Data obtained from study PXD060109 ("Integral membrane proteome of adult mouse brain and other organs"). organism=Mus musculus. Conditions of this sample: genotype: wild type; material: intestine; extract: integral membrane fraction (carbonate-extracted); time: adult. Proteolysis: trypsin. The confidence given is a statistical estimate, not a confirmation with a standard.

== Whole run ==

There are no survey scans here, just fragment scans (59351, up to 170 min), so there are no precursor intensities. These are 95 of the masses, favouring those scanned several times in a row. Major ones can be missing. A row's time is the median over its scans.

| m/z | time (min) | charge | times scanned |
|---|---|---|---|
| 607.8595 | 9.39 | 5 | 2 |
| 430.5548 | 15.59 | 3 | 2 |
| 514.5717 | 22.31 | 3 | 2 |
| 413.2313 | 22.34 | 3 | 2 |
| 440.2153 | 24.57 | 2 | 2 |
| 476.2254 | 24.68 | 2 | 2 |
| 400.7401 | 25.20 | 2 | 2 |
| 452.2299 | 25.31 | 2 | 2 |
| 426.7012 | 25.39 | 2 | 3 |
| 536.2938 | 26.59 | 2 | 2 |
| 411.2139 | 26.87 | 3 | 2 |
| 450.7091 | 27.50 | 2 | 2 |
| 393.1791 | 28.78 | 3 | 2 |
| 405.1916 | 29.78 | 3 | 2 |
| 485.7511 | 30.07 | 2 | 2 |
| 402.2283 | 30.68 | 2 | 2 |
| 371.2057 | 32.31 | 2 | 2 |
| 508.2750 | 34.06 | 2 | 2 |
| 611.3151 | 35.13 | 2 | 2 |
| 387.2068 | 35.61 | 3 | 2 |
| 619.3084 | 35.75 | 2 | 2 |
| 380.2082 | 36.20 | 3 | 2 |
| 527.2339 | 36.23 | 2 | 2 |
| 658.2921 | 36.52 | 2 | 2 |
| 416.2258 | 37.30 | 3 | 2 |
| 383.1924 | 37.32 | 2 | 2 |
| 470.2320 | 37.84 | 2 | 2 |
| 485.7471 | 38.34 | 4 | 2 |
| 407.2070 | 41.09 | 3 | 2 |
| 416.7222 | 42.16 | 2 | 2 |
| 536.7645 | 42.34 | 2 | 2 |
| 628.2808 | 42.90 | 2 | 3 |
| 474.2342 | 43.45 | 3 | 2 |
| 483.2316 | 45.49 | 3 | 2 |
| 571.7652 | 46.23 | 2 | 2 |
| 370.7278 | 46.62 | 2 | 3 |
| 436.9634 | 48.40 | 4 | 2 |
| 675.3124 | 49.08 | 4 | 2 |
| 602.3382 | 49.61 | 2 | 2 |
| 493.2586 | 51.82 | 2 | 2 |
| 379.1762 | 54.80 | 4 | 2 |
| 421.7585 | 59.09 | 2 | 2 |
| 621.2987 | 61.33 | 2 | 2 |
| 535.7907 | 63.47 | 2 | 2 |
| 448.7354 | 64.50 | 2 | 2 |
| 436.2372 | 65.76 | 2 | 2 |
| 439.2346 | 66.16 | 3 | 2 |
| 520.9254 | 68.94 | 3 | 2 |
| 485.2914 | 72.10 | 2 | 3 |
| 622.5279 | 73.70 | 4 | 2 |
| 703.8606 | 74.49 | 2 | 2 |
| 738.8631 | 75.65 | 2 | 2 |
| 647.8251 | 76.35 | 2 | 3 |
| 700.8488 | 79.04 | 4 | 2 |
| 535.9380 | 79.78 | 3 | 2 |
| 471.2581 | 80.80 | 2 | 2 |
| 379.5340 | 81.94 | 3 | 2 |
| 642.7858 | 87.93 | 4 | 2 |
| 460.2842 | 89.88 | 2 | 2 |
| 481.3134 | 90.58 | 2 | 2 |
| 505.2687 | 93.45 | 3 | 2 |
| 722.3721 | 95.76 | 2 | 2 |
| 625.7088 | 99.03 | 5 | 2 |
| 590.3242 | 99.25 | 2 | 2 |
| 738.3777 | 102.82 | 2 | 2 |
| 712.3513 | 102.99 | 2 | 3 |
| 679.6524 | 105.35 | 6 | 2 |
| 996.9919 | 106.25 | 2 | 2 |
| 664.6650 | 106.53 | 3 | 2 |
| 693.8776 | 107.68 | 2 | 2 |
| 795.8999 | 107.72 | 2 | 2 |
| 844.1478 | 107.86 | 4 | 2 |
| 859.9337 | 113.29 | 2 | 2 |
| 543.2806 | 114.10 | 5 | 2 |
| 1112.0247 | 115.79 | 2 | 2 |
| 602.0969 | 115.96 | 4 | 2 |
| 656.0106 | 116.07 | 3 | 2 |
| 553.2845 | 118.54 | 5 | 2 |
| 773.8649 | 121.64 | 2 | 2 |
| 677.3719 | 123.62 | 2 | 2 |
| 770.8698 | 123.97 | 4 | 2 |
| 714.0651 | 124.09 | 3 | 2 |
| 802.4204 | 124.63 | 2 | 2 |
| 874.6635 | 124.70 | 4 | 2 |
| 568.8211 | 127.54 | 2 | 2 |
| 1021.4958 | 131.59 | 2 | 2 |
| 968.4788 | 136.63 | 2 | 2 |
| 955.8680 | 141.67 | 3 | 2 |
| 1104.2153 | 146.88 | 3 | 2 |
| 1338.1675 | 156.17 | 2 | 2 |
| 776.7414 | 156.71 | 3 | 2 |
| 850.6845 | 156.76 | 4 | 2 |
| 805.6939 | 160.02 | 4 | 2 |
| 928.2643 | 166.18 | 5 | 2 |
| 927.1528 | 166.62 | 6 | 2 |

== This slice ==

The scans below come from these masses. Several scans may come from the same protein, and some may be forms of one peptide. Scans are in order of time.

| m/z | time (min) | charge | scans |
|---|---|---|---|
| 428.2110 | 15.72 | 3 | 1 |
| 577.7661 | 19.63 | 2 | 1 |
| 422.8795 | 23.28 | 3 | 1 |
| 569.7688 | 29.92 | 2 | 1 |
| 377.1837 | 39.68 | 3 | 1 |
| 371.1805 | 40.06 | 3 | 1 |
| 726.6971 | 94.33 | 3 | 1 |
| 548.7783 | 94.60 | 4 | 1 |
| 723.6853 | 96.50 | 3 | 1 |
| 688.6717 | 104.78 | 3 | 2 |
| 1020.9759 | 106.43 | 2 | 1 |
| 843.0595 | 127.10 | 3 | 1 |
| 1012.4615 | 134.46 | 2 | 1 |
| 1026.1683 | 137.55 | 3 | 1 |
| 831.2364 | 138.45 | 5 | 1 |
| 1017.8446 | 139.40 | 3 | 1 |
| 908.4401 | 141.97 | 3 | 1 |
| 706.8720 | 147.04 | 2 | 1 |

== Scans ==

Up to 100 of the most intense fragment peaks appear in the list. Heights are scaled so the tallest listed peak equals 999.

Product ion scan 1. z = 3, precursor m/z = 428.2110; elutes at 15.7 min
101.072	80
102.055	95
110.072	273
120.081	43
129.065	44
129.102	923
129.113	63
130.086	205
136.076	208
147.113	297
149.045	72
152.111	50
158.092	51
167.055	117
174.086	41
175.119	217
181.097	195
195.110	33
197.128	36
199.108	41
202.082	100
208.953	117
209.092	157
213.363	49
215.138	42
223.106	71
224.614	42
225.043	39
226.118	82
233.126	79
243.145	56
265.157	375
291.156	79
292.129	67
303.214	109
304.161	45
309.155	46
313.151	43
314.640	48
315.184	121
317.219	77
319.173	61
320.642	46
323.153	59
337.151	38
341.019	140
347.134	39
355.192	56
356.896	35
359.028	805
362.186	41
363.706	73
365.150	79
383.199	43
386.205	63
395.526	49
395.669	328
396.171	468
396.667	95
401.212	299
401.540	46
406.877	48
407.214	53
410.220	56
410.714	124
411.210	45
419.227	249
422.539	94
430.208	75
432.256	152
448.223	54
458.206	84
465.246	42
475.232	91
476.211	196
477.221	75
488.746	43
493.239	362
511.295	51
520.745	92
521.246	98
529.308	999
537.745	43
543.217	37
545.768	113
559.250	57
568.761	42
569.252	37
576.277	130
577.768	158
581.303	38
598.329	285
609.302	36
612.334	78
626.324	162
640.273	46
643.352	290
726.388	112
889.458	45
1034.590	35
Proposed peptide: KNSYM[+15.9949]NPERK (prob. 99%)
From: Neprilysin (Mme, Q61391)
Peaks accounted for: y4 (529.308); y1-18 (129.102); y4^2 (265.157); b4 (493.239); y1 (147.113); y5 (643.352); immonium Y (136.076); y1-17 (130.086); b4-17 (476.211); y5-17 (626.324); y9^2 (577.768); y3 (432.256); b5-64 (576.277); y9-64^2 (545.768); y6-64 (726.388); y2 (303.214); y8^2 isotope (521.246); immonium E (102.055); precursor-17^3 (422.539); y8^2 (520.745); b4-18 (475.232); b2-17 (226.118); immonium R (129.113); b2 (243.145); precursor-64^3 isotope (407.214); y4-18 (511.295); y2^2 (152.111); precursor-64^3 (406.877); b5^2 (320.642); b5 (640.273); y7-64 (889.458); b3-17 (313.151); y8-64^2 (488.746); a4 (465.246); b9^2 (568.761); y9-17^2 (569.252)

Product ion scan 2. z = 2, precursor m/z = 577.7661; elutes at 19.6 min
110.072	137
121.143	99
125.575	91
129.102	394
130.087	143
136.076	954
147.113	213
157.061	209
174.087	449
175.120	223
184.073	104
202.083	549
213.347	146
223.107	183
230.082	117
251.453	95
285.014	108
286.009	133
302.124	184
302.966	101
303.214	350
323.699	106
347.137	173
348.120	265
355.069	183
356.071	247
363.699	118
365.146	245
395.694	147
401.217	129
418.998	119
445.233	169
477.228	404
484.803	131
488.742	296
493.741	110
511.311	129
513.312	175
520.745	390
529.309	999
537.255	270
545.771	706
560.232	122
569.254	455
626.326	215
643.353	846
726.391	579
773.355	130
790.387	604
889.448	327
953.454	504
Relative to scan 1, this peptide measures about 128.09 Da lighter. Shared peaks include scan 1's y1, y2, y4, y5 and y8^2. Shifted by that mass: scan 1's b4 to 365.146 (b3 here).
Proposed peptide: NSYM[+15.9949]NPERK (prob. 99%)
From: Neprilysin (Mme, Q61391)
Peaks accounted for: y4 (529.309); immonium Y (136.076); y5 (643.353); precursor-64^2 (545.771); y6 (790.387); y6-64 (726.391); b2 (202.083); y7 (953.454); precursor-17^2 (569.254); a2 (174.087); y7^2 (477.228); y1-18 (129.102); y8^2 (520.745); y2 (303.214); y7-64 (889.448); y8-64^2 (488.742); b3-17 (348.120); b3 (365.146); y5-17 (626.326); y1 (147.113); b3-18 (347.137); y7-64^2 (445.233); y6^2 (395.694); y1-17 (130.087); y6-17 (773.355); y6-64^2 (363.699); b2-18 (184.073)

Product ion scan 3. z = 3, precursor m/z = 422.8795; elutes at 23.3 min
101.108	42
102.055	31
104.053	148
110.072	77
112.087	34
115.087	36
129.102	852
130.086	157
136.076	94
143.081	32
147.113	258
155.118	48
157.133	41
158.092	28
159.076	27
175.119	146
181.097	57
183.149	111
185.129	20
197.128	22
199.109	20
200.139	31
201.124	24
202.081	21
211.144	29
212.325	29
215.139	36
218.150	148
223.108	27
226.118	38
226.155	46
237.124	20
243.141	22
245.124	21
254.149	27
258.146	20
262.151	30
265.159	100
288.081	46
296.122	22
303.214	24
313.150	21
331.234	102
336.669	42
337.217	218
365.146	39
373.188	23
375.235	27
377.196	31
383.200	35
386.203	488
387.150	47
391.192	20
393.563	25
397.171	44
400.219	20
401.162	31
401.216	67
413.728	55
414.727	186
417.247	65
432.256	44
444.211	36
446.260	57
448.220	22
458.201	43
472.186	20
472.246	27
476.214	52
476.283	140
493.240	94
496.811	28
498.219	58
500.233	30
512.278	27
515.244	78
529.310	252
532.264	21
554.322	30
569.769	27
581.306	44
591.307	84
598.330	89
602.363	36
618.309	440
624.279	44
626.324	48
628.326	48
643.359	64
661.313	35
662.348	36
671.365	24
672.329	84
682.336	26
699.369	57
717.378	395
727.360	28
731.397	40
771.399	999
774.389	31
Against scan 1, this peptide measures about 15.99 Da lighter. The peaks in common include that scan's b4, y1, y2, y3, y4 and y4^2. Shifted by that mass, divided by the ion's charge: scan 1's b5 to 624.279, y9^2 to 569.769.
Proposed peptide: KNSYMNPERK (prob. 99%)
From: Neprilysin (Mme, Q61391)
Peaks accounted for: y1-18 (129.102); y1 (147.113); y4 (529.310); y1-17 (130.086); immonium M (104.053); y4^2 (265.159); b4 (493.240); immonium Y (136.076); b4-17 (476.214); y5-17 (626.324); b5 (624.279); y3 (432.256); a1 (101.108); b2-17 (226.118); immonium R-17 (112.087); y6 (774.389); immonium E (102.055); y4-17 (512.278); y9^2 (569.769); y2 (303.214); b3-17 (313.150)
Another precursor seems to contribute: KVGDDIAK, charge 2, m/z 423.24; its peaks: y2 (218.150); y3 (331.234); b4 (400.219); y4 (446.260); b5 (515.244); y6 (618.309); b6 (628.326); b7 (699.369); y7 (717.378)

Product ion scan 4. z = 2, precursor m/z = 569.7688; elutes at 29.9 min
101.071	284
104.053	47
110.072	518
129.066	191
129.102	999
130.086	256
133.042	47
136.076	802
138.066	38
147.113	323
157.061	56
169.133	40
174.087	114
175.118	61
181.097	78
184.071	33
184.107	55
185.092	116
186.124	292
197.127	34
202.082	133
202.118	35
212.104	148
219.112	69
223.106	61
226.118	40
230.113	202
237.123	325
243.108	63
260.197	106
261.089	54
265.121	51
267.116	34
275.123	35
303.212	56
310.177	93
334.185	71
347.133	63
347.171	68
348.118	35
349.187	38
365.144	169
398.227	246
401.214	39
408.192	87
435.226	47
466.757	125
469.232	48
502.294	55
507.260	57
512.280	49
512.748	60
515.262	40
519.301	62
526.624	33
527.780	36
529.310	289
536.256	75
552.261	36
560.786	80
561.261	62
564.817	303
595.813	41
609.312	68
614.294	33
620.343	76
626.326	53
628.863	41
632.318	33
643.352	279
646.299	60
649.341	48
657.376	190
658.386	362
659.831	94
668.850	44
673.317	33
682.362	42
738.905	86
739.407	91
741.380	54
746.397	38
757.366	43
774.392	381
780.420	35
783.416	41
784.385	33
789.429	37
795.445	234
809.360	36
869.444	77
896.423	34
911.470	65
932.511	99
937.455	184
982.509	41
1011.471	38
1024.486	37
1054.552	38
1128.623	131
Against scan 2, the neutral mass is about 15.99 Da lighter. The peaks in common include scan 2's b2, b3, y1, y2, y4 and y5. Shifted by that mass, divided by the ion's charge: that scan's y6 to 774.392, y7 to 937.455, y7^2 to 469.232, y8^2 to 512.748.
Proposed peptide: NSYMNPERK (prob. 99%)
From: Neprilysin (Mme, Q61391)
Peaks accounted for: y1-18 (129.102); immonium Y (136.076); y6 (774.392); y1 (147.113); y4 (529.310); y5 (643.352); y1-17 (130.086); y7 (937.455); b3 (365.144); b2 (202.082); a2 (174.087); b3-18 (347.133); precursor-17^2 (561.261); y8^2 (512.748); y2 (303.212); y5-17 (626.326); y4-17 (512.280); y7^2 (469.232); immonium M (104.053); y6-17 (757.366); y8 (1024.486); b3-17 (348.118); b2-18 (184.071)
Another precursor seems to contribute: GATYGKPVHHGVNQLK, charge 3, m/z 569.31; its peaks: b2 (129.066); b3 (230.113); y2 (260.197); y4 (502.294); y6 (658.386); y7 (795.445); b9 (911.470); y8 (932.511); y10 (1128.623)

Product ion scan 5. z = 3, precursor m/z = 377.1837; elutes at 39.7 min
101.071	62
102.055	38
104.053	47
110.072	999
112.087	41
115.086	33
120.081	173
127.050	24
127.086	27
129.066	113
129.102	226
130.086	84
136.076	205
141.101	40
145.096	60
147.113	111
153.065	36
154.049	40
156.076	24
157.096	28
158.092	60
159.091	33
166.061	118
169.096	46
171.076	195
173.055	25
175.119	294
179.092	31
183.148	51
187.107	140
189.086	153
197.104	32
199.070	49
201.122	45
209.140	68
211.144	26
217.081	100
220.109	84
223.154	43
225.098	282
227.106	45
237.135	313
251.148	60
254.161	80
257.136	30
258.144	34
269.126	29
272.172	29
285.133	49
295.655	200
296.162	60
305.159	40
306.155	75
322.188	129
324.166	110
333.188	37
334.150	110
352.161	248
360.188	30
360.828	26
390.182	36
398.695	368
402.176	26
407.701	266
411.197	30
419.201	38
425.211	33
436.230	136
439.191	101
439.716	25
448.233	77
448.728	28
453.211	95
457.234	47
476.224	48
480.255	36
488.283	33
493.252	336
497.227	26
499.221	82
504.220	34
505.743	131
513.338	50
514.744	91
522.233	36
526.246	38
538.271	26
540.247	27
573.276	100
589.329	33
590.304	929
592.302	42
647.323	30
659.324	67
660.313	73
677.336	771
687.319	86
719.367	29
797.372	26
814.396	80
Proposed peptide: TDVHSPGNFR (prob. 99%)
From: Neprilysin (Mme, Q61391)
Peaks accounted for: immonium H (110.072); y5 (590.304); y6 (677.336); y7-18^2 (398.695); y4 (493.252); internal-VH (237.135); y1 (175.119); internal-HS (225.098); y7^2 (407.701); internal-DVH (352.161); y5^2 (295.655); immonium F (120.081); a2 (189.086); y3 (436.230); y9-18^2 (505.743); y2 (322.188); internal-VHS (324.166); internal-DVHS (439.191); y5-17 (573.276); b2 (217.081); b4 (453.211); y9^2 (514.744); y7 (814.396); y8-18^2 (448.233); internal-VHS-18 (306.155); y6-17 (660.313); internal-VH-28 (209.140); y6-18 (659.324); y1-17 (158.092); b2-18 (199.070); y4-17 (476.224); y8^2 (457.234); b4^2 (227.106); immonium R-17 (112.087); y2-17 (305.159); y3-17 (419.201); b5-18 (522.233); a4 (425.211); internal-HS-28 (197.104); internal-PGN (269.126); b5 (540.247); y7-17 (797.372)

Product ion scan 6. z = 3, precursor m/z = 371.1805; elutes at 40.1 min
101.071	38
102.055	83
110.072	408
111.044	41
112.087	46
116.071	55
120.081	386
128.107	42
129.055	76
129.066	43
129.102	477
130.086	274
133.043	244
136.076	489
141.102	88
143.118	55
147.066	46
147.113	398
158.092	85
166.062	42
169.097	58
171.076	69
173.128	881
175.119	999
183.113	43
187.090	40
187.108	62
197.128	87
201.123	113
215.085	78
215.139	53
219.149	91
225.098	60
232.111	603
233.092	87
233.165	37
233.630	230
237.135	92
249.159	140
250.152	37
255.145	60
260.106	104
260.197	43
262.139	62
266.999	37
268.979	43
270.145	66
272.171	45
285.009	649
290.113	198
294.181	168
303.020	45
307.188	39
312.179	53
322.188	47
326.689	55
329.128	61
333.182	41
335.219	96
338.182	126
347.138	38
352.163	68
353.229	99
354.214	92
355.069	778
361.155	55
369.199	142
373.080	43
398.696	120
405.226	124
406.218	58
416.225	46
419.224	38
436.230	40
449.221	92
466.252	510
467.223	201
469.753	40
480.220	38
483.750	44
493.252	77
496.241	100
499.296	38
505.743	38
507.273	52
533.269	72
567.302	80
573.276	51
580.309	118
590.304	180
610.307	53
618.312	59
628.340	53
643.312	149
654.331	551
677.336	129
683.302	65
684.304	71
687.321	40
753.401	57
Proposed peptide: TD[-18.0106]VHSPGNFR (prob. 45%) / TDVHS[-18.0106]PGNFR (prob. 10%)
From: Neprilysin (Mme, Q61391), if the peptide is right
Peaks accounted for (first sequence): y1 (175.119); immonium H (110.072); immonium F (120.081); y5 (590.304); y6 (677.336); y7-18^2 (398.696); y1-17 (158.092); y4 (493.252); a2 (171.076); a3 (270.145); y5-17 (573.276); y2 (322.188); immonium R-17 (112.087); y3 (436.230); y9^2 (505.743)

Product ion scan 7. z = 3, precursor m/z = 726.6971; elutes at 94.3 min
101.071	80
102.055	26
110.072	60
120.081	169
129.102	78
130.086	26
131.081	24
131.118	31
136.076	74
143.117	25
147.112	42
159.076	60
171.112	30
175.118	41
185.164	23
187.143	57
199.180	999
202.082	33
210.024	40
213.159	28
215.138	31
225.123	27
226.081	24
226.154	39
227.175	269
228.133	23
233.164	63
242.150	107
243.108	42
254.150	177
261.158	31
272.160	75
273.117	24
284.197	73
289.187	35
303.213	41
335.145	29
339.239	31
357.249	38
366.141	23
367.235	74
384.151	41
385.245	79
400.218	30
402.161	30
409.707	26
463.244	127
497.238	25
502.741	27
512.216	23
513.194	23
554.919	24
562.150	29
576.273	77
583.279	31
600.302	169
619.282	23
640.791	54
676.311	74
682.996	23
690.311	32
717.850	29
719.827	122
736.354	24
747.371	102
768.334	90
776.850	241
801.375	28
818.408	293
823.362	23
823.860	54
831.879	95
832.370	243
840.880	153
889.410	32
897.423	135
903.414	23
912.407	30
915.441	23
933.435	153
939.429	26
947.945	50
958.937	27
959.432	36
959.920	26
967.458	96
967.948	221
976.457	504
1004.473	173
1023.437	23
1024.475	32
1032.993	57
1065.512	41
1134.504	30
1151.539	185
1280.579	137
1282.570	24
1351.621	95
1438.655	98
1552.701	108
Proposed peptide: IIGTLQNSAEFADAFHC[+57.0215]RK (prob. 99%)
From: Neprilysin (Mme, Q61391)
Peaks accounted for: a2 (199.180); y17^2 (976.457); y6 (818.408); b2 (227.175); y14-17^2 (832.370); y13^2 (776.850); y17-17^2 (967.948); y9 (1151.539); internal-IGT-18 (254.150); y8 (1004.473); immonium F (120.081); y4 (600.302); y14^2 (840.880); y7 (933.435); y10 (1280.579); y15^2 (897.423); y3 (463.244); y12^2 (719.827); y13 (1552.701); internal-LQ (242.150); y5 (747.371); y12 (1438.655); y17-18^2 (967.458); y11 (1351.621); y14-18^2 (831.879); y13-17^2 (768.334); immonium Q (101.071); b4 (385.245); y1-18 (129.102); y9^2 (576.273); internal-IGT (272.160); y11^2 (676.311); b4-18 (367.235); b3 (284.197); immonium H (110.072); internal-GT (159.076); internal-TL-28 (187.143); y18^2 (1032.993); y10^2 (640.791); y16^2 (947.945); internal-QN (243.108); y1 (147.112); y2 (303.213); a4 (357.249); internal-NS (202.082); y18-17^2 (1024.475); internal-TL (215.138); y4-17 (583.279); internal-IG (171.112); internal-GTLQ (400.218); y9-17 (1134.504); internal-NSAE (402.161); y6-17 (801.375); y8^2 (502.741); immonium E (102.055); y1-17 (130.086); y16-17^2 (939.429); y6^2 (409.707); internal-IG-28 (143.117); internal-GT-28 (131.081); internal-NSA (273.117)

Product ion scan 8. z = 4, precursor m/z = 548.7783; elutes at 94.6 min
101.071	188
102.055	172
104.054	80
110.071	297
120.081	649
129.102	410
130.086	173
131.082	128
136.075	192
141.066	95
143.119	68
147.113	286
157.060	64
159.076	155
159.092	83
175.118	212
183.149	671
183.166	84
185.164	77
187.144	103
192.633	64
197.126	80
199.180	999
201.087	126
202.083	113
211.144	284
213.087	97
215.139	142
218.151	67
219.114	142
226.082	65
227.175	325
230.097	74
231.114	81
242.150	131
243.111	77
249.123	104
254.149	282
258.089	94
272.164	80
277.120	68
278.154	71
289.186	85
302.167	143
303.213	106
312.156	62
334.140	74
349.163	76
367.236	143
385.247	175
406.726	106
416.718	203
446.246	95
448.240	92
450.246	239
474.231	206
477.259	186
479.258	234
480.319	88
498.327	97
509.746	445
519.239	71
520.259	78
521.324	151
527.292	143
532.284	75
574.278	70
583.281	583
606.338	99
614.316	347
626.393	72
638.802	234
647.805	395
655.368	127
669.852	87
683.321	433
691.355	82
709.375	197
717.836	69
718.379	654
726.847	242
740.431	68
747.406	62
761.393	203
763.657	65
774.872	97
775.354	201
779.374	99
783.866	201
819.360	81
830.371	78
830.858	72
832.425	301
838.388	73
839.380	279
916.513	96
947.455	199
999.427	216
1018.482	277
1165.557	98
Against scan 7, this peptide measures about 14.01 Da heavier. The peaks in common include that scan's b2, b4, y1 and y2. Moved by the same mass, divided by the ion's charge: scan 7's y3 to 477.259, y4 to 614.316, y5 to 761.393, y6 to 832.425, y6^2 to 416.718.
Proposed peptide: IIGTLQNSAEFADAFHC[+71.0371]RK (prob. 90%)
From: Neprilysin (Mme, Q61391)
Peaks accounted for: a2 (199.180); immonium F (120.081); y9^2 (583.281); y8^2 (509.746); y11^2 (683.321); y1-18 (129.102); y10^2 (647.805); y4 (614.316); b2 (227.175); y6 (832.425); immonium H (110.071); y1 (147.113); y14-17^2 (839.380); y8 (1018.482); y12^2 (726.847); y10-18^2 (638.802); y7^2 (474.231); y6^2 (416.718); y5 (761.393); y13-17^2 (775.354); y13^2 (783.866); y7 (947.455); immonium Q (101.071); y3 (477.259); b4 (385.247); y1-17 (130.086); immonium E (102.055); internal-GT (159.076); b4-18 (367.236); internal-FA (219.114); internal-TL (215.139); internal-LQ (242.150); internal-GT-28 (131.082); internal-AE (201.087); internal-NS (202.083); y2 (303.213); internal-EF-28 (249.123); internal-TL-28 (187.144); y9 (1165.557); b5 (498.327); internal-GT-18 (141.066); b5-18 (480.319); internal-TL-18 (197.126); internal-QN (243.111); internal-FAD (334.140); b6 (626.393); y9-18^2 (574.278); y12-18^2 (717.836); internal-EF (277.120); b7 (740.431)

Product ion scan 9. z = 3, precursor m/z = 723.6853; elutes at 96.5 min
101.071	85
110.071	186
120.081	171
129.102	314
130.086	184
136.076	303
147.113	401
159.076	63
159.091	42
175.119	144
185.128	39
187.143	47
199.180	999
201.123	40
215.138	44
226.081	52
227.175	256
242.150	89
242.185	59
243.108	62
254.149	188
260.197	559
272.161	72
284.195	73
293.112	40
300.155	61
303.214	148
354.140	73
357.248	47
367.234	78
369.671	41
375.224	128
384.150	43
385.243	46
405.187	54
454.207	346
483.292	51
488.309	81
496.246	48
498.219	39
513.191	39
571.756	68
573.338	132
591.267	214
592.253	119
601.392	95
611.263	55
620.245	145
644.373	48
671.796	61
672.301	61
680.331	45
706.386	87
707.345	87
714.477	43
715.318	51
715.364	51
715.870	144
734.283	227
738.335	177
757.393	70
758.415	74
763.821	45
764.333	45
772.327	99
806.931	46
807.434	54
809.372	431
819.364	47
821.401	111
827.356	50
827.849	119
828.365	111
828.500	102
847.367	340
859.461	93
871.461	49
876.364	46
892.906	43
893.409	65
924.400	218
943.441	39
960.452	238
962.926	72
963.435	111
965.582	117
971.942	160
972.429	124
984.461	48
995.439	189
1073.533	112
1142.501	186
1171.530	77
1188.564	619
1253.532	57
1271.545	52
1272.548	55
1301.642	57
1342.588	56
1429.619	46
Against scan 7, the neutral mass is about 9.04 Da lighter. The peaks in common include scan 7's b2, b3, b4, y1 and y2. Moved by the same mass, divided by the ion's charge: that scan's y3 to 454.207, y4 to 591.267, y5 to 738.335, y6 to 809.372, y6^2 to 405.187.
Proposed peptide: IIGTLQNSAEFADAFHC[+47.9847]RK (prob. 90%)
From: Neprilysin (Mme, Q61391)
Peaks accounted for: a2 (199.180); y6 (809.372); y1 (147.113); y3 (454.207); y1-18 (129.102); b2 (227.175); y7 (924.400); y4 (591.267); y8 (995.439); internal-IGT-18 (254.149); immonium H (110.071); y9 (1142.501); y1-17 (130.086); y5 (738.335); immonium F (120.081); y17^2 (971.942); y2 (303.214); y14-17^2 (827.849); y17-17^2 (963.435); y13^2 (772.327); internal-LQ (242.150); immonium Q (101.071); b4-18 (367.234); b3 (284.195); y17-18^2 (962.926); internal-IGT (272.161); y9^2 (571.756); y15^2 isotope (893.409); internal-GT (159.076); internal-QN (243.108); y11^2 isotope (672.301); y11^2 (671.796); y10-18 (1253.532); y11 (1342.588); y10 isotope (1272.548); y6^2 (405.187); y10 (1271.545); y12^2 (715.318); y14-18^2 (827.356); a4 (357.248); internal-TL-28 (187.143); b4 (385.243); y12 (1429.619); y13-17^2 (763.821); internal-TL (215.138); y15^2 (892.906); y5^2 (369.671); y8^2 (498.219)

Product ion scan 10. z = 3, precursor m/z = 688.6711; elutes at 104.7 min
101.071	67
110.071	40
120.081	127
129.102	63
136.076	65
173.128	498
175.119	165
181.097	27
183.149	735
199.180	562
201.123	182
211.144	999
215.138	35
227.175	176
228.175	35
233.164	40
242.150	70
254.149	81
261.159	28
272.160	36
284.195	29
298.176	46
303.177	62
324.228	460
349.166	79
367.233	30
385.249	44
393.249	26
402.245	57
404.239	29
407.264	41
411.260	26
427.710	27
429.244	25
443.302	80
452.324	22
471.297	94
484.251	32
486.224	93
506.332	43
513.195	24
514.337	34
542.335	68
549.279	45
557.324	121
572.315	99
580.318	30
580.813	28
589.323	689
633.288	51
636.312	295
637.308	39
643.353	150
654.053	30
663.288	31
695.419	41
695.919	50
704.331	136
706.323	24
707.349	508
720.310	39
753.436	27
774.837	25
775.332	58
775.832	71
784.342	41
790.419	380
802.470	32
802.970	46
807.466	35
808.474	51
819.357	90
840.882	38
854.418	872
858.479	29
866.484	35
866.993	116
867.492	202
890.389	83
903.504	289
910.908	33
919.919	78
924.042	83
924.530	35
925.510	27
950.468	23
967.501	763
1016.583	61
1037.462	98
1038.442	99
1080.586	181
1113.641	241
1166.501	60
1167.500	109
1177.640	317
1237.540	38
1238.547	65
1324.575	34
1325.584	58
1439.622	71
Compared with scan 8, the neutral mass is about 128.09 Da lighter. The peaks in common include scan 8's b2 and b4. Moved by the same mass: scan 8's y2 to 175.119 (y1 here), y3 to 349.166 (y2 here), y4 to 486.224 (y3 here), y5 to 633.288 (y4 here), y6 to 704.331 (y5 here).
Proposed peptide: IIGTLQNSAEFADAFHC[+71.0371]R (prob. 75%)
From: Neprilysin (Mme, Q61391), if the peptide is right
Peaks accounted for: a2 (199.180); b2 (227.175); y1 (175.119); y5 (704.331); immonium F (120.081); y8 (1037.462); y3 (486.224); y6 (819.357); y7 (890.389); y2 (349.166); y13-17^2 isotope (775.832); immonium Q (101.071); y9 (1166.501); y13-17^2 (775.332); y4 (633.288); b4 (385.249); immonium H (110.071); y10 (1237.540); y11 (1324.575); y16-17^2 (910.908); b4-18 (367.233); b3 (284.195); y13-18^2 (774.837)

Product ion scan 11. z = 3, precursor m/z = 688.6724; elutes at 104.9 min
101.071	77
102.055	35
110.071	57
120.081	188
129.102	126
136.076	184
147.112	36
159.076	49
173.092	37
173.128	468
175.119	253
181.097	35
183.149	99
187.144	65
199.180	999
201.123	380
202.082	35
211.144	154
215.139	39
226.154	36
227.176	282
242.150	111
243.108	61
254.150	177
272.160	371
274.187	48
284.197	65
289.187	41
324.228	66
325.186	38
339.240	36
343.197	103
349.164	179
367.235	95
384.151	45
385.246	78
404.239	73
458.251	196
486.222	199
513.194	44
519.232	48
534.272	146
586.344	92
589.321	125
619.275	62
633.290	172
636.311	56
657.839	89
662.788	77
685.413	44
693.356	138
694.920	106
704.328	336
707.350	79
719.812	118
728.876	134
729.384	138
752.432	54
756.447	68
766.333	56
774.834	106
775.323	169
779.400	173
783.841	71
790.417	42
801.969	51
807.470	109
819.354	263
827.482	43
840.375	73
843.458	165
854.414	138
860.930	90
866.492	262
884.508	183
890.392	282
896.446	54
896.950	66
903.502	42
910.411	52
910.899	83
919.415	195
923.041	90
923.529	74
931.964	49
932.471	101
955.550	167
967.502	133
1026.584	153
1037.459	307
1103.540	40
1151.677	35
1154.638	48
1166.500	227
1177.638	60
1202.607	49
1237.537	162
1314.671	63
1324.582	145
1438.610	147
Compared with scan 8, this peptide measures about 128.09 Da lighter. The peaks in common include scan 8's b2 and b4. Shifted by that mass: that scan's y2 to 175.119 (y1 here), y3 to 349.164 (y2 here), y4 to 486.222 (y3 here), y5 to 633.290 (y4 here), y6 to 704.328 (y5 here).
Proposed peptide: IIGTLQNSAEFADAFHC[+71.0371]R (prob. 90%)
From: Neprilysin (Mme, Q61391)
Peaks accounted for: a2 (199.180); internal-IGT (272.160); y5 (704.328); y8 (1037.459); y7 (890.392); b2 (227.176); y6 (819.354); y1 (175.119); y9 (1166.500); y3 (486.222); y16^2 (919.415); immonium F (120.081); y2 (349.164); internal-IGT-18 (254.150); y4 (633.290); y13-17^2 (775.323); y10 (1237.537); y12 (1438.610); y11 (1324.582); y12^2 (719.812); internal-LQ (242.150); y13-18^2 (774.834); internal-TLQ (343.197); b4-18 (367.235); y16-17^2 (910.899); b4 (385.246); y11^2 (662.788); immonium Q (101.071); y14^2 (840.375); y13^2 (783.841); internal-TL-28 (187.144); b3 (284.197); y10^2 (619.275); internal-QN (243.108); immonium H (110.071); y16-18^2 (910.411); internal-GT (159.076); y8^2 (519.232); internal-TL (215.139); internal-TLQ-18 (325.186); internal-NS (202.082); immonium E (102.055)

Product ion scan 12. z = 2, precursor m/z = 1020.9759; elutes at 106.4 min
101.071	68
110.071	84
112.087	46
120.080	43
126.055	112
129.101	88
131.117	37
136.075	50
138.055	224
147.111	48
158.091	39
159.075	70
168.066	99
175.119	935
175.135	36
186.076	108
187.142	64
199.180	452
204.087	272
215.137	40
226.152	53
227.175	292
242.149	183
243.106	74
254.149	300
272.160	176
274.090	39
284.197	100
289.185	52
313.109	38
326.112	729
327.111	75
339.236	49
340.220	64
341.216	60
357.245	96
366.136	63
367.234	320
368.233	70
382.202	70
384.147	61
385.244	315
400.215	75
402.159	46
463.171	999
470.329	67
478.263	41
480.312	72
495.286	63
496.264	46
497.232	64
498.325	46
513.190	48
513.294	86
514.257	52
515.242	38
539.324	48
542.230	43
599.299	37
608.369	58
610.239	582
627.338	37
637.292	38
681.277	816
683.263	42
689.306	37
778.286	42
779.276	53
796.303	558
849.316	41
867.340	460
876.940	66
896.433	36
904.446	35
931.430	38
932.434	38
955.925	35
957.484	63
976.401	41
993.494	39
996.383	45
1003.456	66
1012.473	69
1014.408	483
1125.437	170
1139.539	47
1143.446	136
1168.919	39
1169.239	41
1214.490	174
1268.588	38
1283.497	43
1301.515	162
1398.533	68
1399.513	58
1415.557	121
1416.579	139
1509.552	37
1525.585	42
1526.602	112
Compared with scan 9, this peptide measures about 128.10 Da lighter. Shared peaks include scan 9's b2, b3 and b4. Moved by the same mass: that scan's y2 to 175.119 (y1 here), y3 to 326.112 (y2 here), y4 to 463.171 (y3 here), y5 to 610.239 (y4 here), y6 to 681.277 (y5 here).
Proposed peptide: IIGTLQNSAEFADAFHC[+47.9847]R (prob. 90%)
From: Neprilysin (Mme, Q61391)
Peaks accounted for: y3 (463.171); y1 (175.119); y5 (681.277); y2 (326.112); y4 (610.239); y6 (796.303); y8 (1014.408); y7 (867.340); a2 (199.180); b4-18 (367.234); b4 (385.244); internal-IGT-18 (254.149); b2 (227.175); internal-LQ (242.149); internal-IGT (272.160); y10 (1214.490); y9-18 (1125.437); y11 (1301.515); y9 (1143.446); y12 (1415.557); y13-17 (1526.602); b3 (284.197); immonium H (110.071); internal-QN (243.106); b5-18 (480.312); internal-GT (159.075); immonium Q (101.071); y12-17 (1398.533); internal-TL-28 (187.142); y6-17 (779.276); b5 (498.325); immonium R-17 (112.087); internal-NSAE (402.159); immonium F (120.080); y6-18 (778.286); internal-TL (215.137); y1-17 (158.091); y17-17^2 (955.925)

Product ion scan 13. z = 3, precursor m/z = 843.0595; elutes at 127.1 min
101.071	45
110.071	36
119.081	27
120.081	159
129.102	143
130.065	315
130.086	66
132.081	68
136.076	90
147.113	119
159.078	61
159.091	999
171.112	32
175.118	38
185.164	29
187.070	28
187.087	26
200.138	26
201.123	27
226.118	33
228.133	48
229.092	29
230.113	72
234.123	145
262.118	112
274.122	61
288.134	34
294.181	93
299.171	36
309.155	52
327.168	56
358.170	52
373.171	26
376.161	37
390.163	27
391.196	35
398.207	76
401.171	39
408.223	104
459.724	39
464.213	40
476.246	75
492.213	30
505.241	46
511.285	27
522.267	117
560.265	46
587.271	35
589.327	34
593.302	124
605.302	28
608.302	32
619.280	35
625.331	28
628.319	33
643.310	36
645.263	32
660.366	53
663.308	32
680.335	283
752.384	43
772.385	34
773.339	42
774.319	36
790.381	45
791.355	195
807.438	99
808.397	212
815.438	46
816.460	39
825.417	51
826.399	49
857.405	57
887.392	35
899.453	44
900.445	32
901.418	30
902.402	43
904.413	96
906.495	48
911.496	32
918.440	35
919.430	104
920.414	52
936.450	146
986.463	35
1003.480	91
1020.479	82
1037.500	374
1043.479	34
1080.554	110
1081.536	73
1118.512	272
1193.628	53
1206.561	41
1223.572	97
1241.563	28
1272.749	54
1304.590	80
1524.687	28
Proposed peptide: NFNKDGDLVDWWTQQSANNFK (prob. 99%)
From: Neprilysin (Mme, Q61391)
Peaks accounted for: immonium W (159.091); y9 (1037.500); y6 (680.335); b10 (1118.512); y7 (808.397); immonium F (120.081); y8 (936.450); a2 (234.123); y1-18 (129.102); y5 (593.302); y1 (147.113); y4 (522.267); b2 (262.118); y3 (408.223); y8-17 (919.430); y10 (1223.572); b8 (904.413); y2 (294.181); b9 (1003.480); y9-17 (1020.479); b11 (1304.590); internal-TQ (230.113); y1-17 (130.086); internal-SA (159.078); internal-NKD (358.170); y4-17 (505.241); y7-18 (790.381); immonium Q (101.071); y10-17 (1206.561); y8-18^2 (459.724); b3 (376.161); b5 (619.280); y3-17 (391.196); y8-18 (918.440); b8-17 (887.392); b9-17 (986.463); internal-WT (288.134); y6-17 (663.308); internal-NN (229.092); y12 (1524.687)

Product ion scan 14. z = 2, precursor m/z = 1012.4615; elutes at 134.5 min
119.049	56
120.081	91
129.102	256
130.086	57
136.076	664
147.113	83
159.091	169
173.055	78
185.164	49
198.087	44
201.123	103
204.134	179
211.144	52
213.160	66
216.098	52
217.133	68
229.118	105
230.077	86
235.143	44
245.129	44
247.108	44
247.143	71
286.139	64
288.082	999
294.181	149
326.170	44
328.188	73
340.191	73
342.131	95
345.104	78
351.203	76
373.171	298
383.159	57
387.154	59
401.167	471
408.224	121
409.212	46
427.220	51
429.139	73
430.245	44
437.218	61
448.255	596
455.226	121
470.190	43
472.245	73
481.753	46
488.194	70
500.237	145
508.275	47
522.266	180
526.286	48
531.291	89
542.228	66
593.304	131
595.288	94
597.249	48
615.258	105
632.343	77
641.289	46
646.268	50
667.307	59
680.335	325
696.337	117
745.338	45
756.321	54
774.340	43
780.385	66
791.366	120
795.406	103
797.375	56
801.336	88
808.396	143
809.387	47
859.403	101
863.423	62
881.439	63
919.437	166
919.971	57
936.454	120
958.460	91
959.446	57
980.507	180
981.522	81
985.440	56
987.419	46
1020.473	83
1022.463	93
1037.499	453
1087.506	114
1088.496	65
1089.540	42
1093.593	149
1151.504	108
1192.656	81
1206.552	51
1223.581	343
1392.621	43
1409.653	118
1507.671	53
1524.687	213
Against scan 13, the neutral mass is about 503.25 Da lighter. Recurring here: that scan's y4, y5, y6, y7, y8, y9, y10 and y12. Shifted by that mass: that scan's b8 to 401.167 (b4 here), b9 to 500.237 (b5 here), b10 to 615.258 (b6 here), b11 to 801.336 (b7 here).
Proposed peptide: DGDLVDWWTQQSANNFK (prob. 99%)
From: Neprilysin (Mme, Q61391)
Peaks accounted for: b3 (288.082); b4 (401.167); y9 (1037.499); y10 (1223.581); y6 (680.335); a4 (373.171); y1-18 (129.102); y12 (1524.687); y4 (522.266); immonium W (159.091); y2 (294.181); b5 (500.237); y7 (808.396); y5 (593.304); y3 (408.224); y8 (936.454); y7-17 (791.366); y11 (1409.653); internal-DL (229.118); b6 (615.258); internal-DL-28 (201.123); immonium F (120.081); b7 (801.336); y9-17 (1020.473); y1 (147.113); b2 (173.055); internal-DLV (328.188); internal-DWW (488.194); internal-LV (213.160); internal-GDL (286.139); y1-17 (130.086); b4-18 (383.159); y12-17 (1507.671); internal-QS (216.098); y10-17 (1206.552); internal-LV-28 (185.164); b6-18 (597.249); b8 (987.419); internal-QS-18 (198.087); y11-17 (1392.621)
Another precursor seems to contribute: KYYPDITVIVADDSKEPLEINDDYVEYYTM[+15.9949]PFGK, charge 4, m/z 1012.48; its peaks: y2 (204.134); y3 (351.203); y4 (448.255); b3 (455.226); y5 (595.288); b5 (667.307); y6 (696.337); y7 (859.403); b7 (881.439); b8 (980.507); y8 (1022.463); b9 (1093.593); y9 (1151.504); b10 (1192.656)

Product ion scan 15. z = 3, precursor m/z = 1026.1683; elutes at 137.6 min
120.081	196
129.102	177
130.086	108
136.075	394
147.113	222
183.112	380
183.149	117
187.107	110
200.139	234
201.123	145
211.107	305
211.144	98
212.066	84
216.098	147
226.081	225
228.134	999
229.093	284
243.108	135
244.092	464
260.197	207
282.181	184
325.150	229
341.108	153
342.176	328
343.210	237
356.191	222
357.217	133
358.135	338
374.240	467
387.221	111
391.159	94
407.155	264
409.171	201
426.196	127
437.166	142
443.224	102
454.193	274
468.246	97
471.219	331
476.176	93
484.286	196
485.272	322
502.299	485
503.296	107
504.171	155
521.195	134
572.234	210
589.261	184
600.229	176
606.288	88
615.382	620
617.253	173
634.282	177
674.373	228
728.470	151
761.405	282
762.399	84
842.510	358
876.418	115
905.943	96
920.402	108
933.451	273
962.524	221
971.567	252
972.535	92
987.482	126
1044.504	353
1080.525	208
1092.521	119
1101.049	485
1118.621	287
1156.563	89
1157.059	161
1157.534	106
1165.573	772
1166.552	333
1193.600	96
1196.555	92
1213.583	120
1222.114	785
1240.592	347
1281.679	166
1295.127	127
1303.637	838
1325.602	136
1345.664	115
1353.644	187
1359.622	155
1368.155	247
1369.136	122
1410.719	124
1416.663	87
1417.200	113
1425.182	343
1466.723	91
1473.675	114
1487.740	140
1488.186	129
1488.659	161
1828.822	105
Proposed peptide: LNNEYLELNYREDEYFENIIQNLK (prob. 99%)
From: Neprilysin (Mme, Q61391)
Peaks accounted for: b2 (228.134); y20^2 (1303.637); y19^2 (1222.114); y18^2 (1165.573); y5 (615.382); y4 (502.299); y17^2 (1101.049); y3 (374.240); internal-NE (244.092); immonium Y (136.075); y7 (842.510); y16^2 (1044.504); y22^2 (1425.182); internal-NNE (358.135); b4 (471.219); b3 (342.176); y4-17 (485.272); b2-17 (211.107); y9 (1118.621); internal-NN (229.093); b4-17 (454.193); internal-NEY (407.155); y21^2 (1368.155); a2 (200.139); b3-17 (325.150); internal-NE-18 (226.081); internal-IQN (356.191); y1 (147.113); y2 (260.197); y4-18 (484.286); immonium F (120.081); b5 (634.282); y1-18 (129.102); b5-17 (617.253); y10 (1281.679); y18-17^2 (1157.059); y6 (728.470); internal-NE-28 (216.098); internal-QN (243.108); internal-NNEY (521.195); y3-17 (357.217); y20-17^2 (1295.127); y15^2 (987.482); y11 (1410.719); y19-17^2 (1213.583); y17-17^2 (1092.521); b7 (876.418); y23-17^2 (1473.675); y1-17 (130.086); a4 (443.224); y14^2 (905.943); internal-FEN (391.159); y18-18^2 (1156.563); a5 (606.288); y22-17^2 (1416.663)

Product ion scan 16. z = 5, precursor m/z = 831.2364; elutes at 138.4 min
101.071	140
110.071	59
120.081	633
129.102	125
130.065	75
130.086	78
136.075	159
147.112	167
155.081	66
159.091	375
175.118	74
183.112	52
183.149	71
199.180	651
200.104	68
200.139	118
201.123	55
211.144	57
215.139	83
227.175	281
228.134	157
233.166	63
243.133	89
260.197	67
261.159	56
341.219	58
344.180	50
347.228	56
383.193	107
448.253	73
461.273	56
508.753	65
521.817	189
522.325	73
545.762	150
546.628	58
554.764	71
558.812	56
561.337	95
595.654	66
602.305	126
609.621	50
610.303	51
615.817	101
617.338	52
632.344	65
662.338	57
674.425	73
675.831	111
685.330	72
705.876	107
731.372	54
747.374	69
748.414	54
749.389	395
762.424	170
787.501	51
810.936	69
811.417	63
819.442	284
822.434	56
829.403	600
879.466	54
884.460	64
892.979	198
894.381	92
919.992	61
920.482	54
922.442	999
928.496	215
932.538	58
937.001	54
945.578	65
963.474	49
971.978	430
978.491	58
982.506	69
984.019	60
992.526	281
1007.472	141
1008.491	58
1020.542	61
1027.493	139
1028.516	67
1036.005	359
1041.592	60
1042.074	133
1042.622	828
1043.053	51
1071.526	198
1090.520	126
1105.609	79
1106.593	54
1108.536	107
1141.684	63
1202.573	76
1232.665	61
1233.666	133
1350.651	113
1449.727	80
Proposed peptide: LLPGLDLNHKQLFFLNFAQVWC[+57.0215]GTYRPEYAVNSIK (prob. 90%)
From: Neprilysin (Mme, Q61391)
Peaks accounted for: y15^2 (922.442); a2 (199.180); immonium F (120.081); y14^2 (829.403); y16^2 (971.978); y13^2 (749.389); immonium W (159.091); y17^2 (1036.005); b2 (227.175); y18^2 (1071.526); y1 (147.112); immonium Y (136.075); internal-LN (228.134); immonium Q (101.071); y17-17^2 (1027.493); y1-18 (129.102); internal-LN-28 (200.139); internal-PGLD (383.193); b19^2 (1105.609); y1-17 (130.086); internal-LP-28 (183.149); internal-AQ (200.104); y2 (260.197); internal-PG (155.081); internal-LF-28 (233.166); y9 (1020.542); immonium H (110.071); internal-LP (211.144); y4 (461.273); internal-LF (261.159); y3 (347.228); internal-SI (201.123); internal-SI-18 (183.112)

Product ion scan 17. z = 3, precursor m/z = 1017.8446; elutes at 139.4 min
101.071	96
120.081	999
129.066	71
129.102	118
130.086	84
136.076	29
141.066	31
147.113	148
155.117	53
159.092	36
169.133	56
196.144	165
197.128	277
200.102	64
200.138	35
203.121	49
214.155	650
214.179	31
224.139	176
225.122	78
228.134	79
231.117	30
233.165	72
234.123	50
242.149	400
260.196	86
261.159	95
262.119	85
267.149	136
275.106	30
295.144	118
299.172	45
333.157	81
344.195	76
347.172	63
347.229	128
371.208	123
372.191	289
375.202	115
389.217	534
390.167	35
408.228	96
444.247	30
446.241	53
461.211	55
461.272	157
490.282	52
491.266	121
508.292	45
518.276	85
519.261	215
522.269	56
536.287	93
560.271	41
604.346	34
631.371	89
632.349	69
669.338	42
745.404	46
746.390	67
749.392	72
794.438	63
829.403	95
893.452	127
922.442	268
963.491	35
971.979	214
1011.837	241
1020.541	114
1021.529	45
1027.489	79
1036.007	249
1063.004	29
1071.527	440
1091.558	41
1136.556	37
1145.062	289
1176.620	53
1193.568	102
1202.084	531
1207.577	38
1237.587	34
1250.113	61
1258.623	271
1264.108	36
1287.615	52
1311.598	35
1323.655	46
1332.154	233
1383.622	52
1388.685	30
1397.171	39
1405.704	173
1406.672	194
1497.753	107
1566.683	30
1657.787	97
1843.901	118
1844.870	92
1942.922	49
Relative to scan 16, this peptide measures about 1100.63 Da lighter. Recurring here: that scan's y4, y9, y13^2, y14^2, y15^2, y16^2, y17^2 and y18^2.
Proposed peptide: QLFFLNFAQVWC[+57.0215]GTYRPEYAVNSIK (prob. 99%)
From: Neprilysin (Mme, Q61391)
Peaks accounted for: immonium F (120.081); a2 (214.155); b3 (389.217); y20^2 (1202.084); y18^2 (1071.527); b2 (242.149); b3-17 (372.191); y19^2 (1145.062); y21^2 (1258.623); y15^2 (922.442); y17^2 (1036.007); precursor-18^3 (1011.837); y22^2 (1332.154); b4-17 (519.261); y16^2 (971.979); b2-18 (224.139); y23^2 (1405.704); y4 (461.272); y1 (147.113); internal-FF-28 (267.149); y3 (347.229); b7-17 (893.452); b3-18 (371.208); y15 (1843.901); internal-FF (295.144); y1-18 (129.102); internal-FLN (375.202); y9 (1020.541); y13 (1497.753); y20-17^2 (1193.568); y14 (1657.787); a1 (101.071); internal-LFF (408.228); y14^2 (829.403); internal-LF (261.159); b4 (536.287); y6 (631.371); y2 (260.196); internal-NF (262.119); b4-18 (518.276); y1-17 (130.086); internal-NFA (333.157); y17-17^2 (1027.489); internal-LN (228.134); b2-17 (225.122); internal-LF-28 (233.165); y13^2 (749.392); b5-17 (632.349); b6-17 (746.390); internal-AQ (200.102); y7 (794.438); internal-FAQ (347.172); y21-17^2 (1250.113); internal-FFLN (522.269); internal-NFAQ (461.211); internal-LNFA (446.241); b21-17^2 (1287.615); internal-NF-28 (234.123); y16 (1942.922); y22-17^2 (1323.655); b6-18 (745.404); internal-AQV (299.172); a4 (508.292); internal-PEYAV (560.271); b9-18 (1091.558); y23-17^2 (1397.171); y19-17^2 (1136.556); immonium W (159.092); internal-LN-28 (200.138); internal-PEY (390.167); b20-18^2 (1237.587); y4-17 (444.247); immonium Y (136.076); y18-17^2 (1063.004)

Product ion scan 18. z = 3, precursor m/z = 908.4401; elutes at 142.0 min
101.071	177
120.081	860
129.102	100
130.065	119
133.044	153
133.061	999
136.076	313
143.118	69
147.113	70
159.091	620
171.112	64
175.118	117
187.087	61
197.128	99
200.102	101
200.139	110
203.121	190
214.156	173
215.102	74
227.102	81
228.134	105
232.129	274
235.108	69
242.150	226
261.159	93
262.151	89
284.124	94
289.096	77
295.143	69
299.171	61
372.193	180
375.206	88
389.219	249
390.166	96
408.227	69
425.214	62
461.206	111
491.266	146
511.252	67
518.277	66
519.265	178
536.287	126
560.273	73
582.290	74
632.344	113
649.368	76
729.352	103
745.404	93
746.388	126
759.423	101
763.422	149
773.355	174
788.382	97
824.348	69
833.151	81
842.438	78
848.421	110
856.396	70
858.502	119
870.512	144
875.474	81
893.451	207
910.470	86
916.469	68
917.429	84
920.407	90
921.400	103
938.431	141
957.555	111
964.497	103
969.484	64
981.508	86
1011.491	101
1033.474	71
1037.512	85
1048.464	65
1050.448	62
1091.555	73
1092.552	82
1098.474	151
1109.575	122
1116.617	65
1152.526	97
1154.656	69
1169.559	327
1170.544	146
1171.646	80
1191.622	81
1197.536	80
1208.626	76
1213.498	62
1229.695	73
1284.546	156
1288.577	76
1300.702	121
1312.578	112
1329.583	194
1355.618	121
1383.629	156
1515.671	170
Against scan 17, the neutral mass is about 328.21 Da lighter. Shared peaks include scan 17's b2, b3 and b4. Moved by the same mass: scan 17's y4 to 133.061 (y1 here), y13 to 1169.559 (y10 here), y14 to 1329.583 (y11 here), y15 to 1515.671 (y12 here).
Proposed peptide: QLFFLNFAQVWC[+57.0215]GTYRPEYAVN (prob. 99%)
From: Neprilysin (Mme, Q61391)
Peaks accounted for: y1 (133.061); immonium F (120.081); immonium W (159.091); y10 (1169.559); immonium Y (136.076); y2 (232.129); b3 (389.219); b2 (242.150); b7-17 (893.451); y11 (1329.583); b3-17 (372.193); b4-17 (519.265); a1 (101.071); a2 (214.156); y12 (1515.671); immonium C(cam) (133.044); b6 (763.422); b4 (536.287); b6-17 (746.388); b9 (1109.575); b5-17 (632.344); y11-17 (1312.578); internal-PEYA (461.206); internal-LN-28 (200.139); y7 (848.421); internal-LN (228.134); b8-17 (964.497); internal-AQ (200.102); y8 (1011.491); y10-17 (1152.526); internal-PEY (390.166); internal-LF (261.159); b6-18 (745.404); internal-FLN (375.206); b8 (981.508); b7 (910.470); b9-17 (1092.552); internal-PE (227.102); b10-17 (1191.622); b5 (649.368); y2-17 (215.102); internal-PEYAV (560.273); b9-18 (1091.555); internal-YA (235.108); internal-LFF (408.227); internal-FF (295.143); internal-AV-28 (143.118); b4-18 (518.277); internal-AV (171.112); internal-AQV (299.171)

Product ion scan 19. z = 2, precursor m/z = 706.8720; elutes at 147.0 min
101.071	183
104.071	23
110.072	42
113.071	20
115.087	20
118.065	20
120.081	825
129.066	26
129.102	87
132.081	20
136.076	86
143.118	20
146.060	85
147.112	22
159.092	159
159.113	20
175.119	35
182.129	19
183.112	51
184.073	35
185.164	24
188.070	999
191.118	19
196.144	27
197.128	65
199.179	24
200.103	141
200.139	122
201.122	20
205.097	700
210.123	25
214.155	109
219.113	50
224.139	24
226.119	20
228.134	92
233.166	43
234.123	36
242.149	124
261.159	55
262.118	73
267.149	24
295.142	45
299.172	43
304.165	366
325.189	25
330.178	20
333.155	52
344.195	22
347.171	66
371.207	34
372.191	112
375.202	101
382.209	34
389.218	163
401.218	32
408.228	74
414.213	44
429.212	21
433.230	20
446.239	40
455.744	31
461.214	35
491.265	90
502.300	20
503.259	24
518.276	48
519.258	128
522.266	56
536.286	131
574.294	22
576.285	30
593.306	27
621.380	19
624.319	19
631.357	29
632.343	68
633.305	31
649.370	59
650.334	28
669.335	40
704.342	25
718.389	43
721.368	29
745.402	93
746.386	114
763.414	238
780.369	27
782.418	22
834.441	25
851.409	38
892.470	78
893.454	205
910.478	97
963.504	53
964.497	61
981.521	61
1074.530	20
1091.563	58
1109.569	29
Against scan 18, the neutral mass is about 1310.57 Da lighter. Recurring here: scan 18's b2, b3, b4, b5, b6, b7, b8 and b9. Moved by the same mass: that scan's y12 to 205.097 (y1 here).
Proposed peptide: QLFFLNFAQVW (prob. 99%)
From: Neprilysin (Mme, Q61391)
Peaks accounted for: immonium F (120.081); y1 (205.097); y2 (304.165); b6 (763.414); b7-17 (893.454); a1 (101.071); b3 (389.218); immonium W (159.092); internal-AQ (200.103); b4 (536.286); b4-17 (519.258); b2 (242.149); internal-LN-28 (200.139); b6-17 (746.386); b3-17 (372.191); a2 (214.155); internal-FLN (375.202); b7 (910.478); b6-18 (745.402); internal-LN (228.134); b7-18 (892.470); internal-LFF (408.228); internal-NF (262.118); b5-17 (632.343); internal-FAQ (347.171); b8 (981.521); b8-17 (964.497); b5 (649.370); b9-18 (1091.563); internal-LF (261.159); b8-18 (963.504); internal-NFA (333.155); internal-FA (219.113); b4-18 (518.276); internal-FF (295.142); y3-18 (414.213); internal-LF-28 (233.166); internal-AQV (299.172); internal-LNFA (446.239); internal-NF-28 (234.123); internal-NFAQ (461.214); b3-18 (371.207); y5-17 (633.305); b9 (1109.569); b5-18 (631.357); y5 (650.334); internal-FF-28 (267.149); y4 (503.259); b2-18 (224.139); internal-FA-28 (191.118)

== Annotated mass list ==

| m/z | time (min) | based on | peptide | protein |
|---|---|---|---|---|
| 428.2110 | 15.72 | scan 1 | KNSYM[+15.9949]NPERK | Mme |
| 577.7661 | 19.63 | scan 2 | NSYM[+15.9949]NPERK | Mme |
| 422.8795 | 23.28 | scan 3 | KNSYMNPERK | Mme |
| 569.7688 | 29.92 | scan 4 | NSYMNPERK | Mme |
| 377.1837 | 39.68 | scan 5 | TDVHSPGNFR | Mme |
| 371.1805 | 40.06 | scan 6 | TD[-18.0106]VHSPGNFR (only a guess) | Mme, if the peptide is right |
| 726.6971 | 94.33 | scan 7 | IIGTLQNSAEFADAFHC[+57.0215]RK | Mme |
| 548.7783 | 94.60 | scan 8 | IIGTLQNSAEFADAFHC[+71.0371]RK | Mme |
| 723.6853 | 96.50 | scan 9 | IIGTLQNSAEFADAFHC[+47.9847]RK | Mme |
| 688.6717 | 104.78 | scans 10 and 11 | IIGTLQNSAEFADAFHC[+71.0371]R | Mme |
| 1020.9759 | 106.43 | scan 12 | IIGTLQNSAEFADAFHC[+47.9847]R | Mme |
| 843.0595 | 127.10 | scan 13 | NFNKDGDLVDWWTQQSANNFK | Mme |
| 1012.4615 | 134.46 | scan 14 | DGDLVDWWTQQSANNFK | Mme |
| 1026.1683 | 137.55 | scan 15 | LNNEYLELNYREDEYFENIIQNLK | Mme |
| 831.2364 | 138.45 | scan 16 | LLPGLDLNHKQLFFLNFAQVWC[+57.0215]GTYRPEYAVNSIK | Mme |
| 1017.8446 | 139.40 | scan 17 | QLFFLNFAQVWC[+57.0215]GTYRPEYAVNSIK | Mme |
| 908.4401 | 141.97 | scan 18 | QLFFLNFAQVWC[+57.0215]GTYRPEYAVN | Mme |
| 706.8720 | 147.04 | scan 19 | QLFFLNFAQVW | Mme |

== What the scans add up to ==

- Scans 1, 2, 3, 4, 5, 7, 8, 9, 11, 12, 13, 14, 15, 16, 17, 18 and 19: 12 peptides of Neprilysin (Mme, Q61391). These scans cover residues 493-516, 596-616 and 674-746 of its 750 residues. Scans 6 and 10 may belong here too.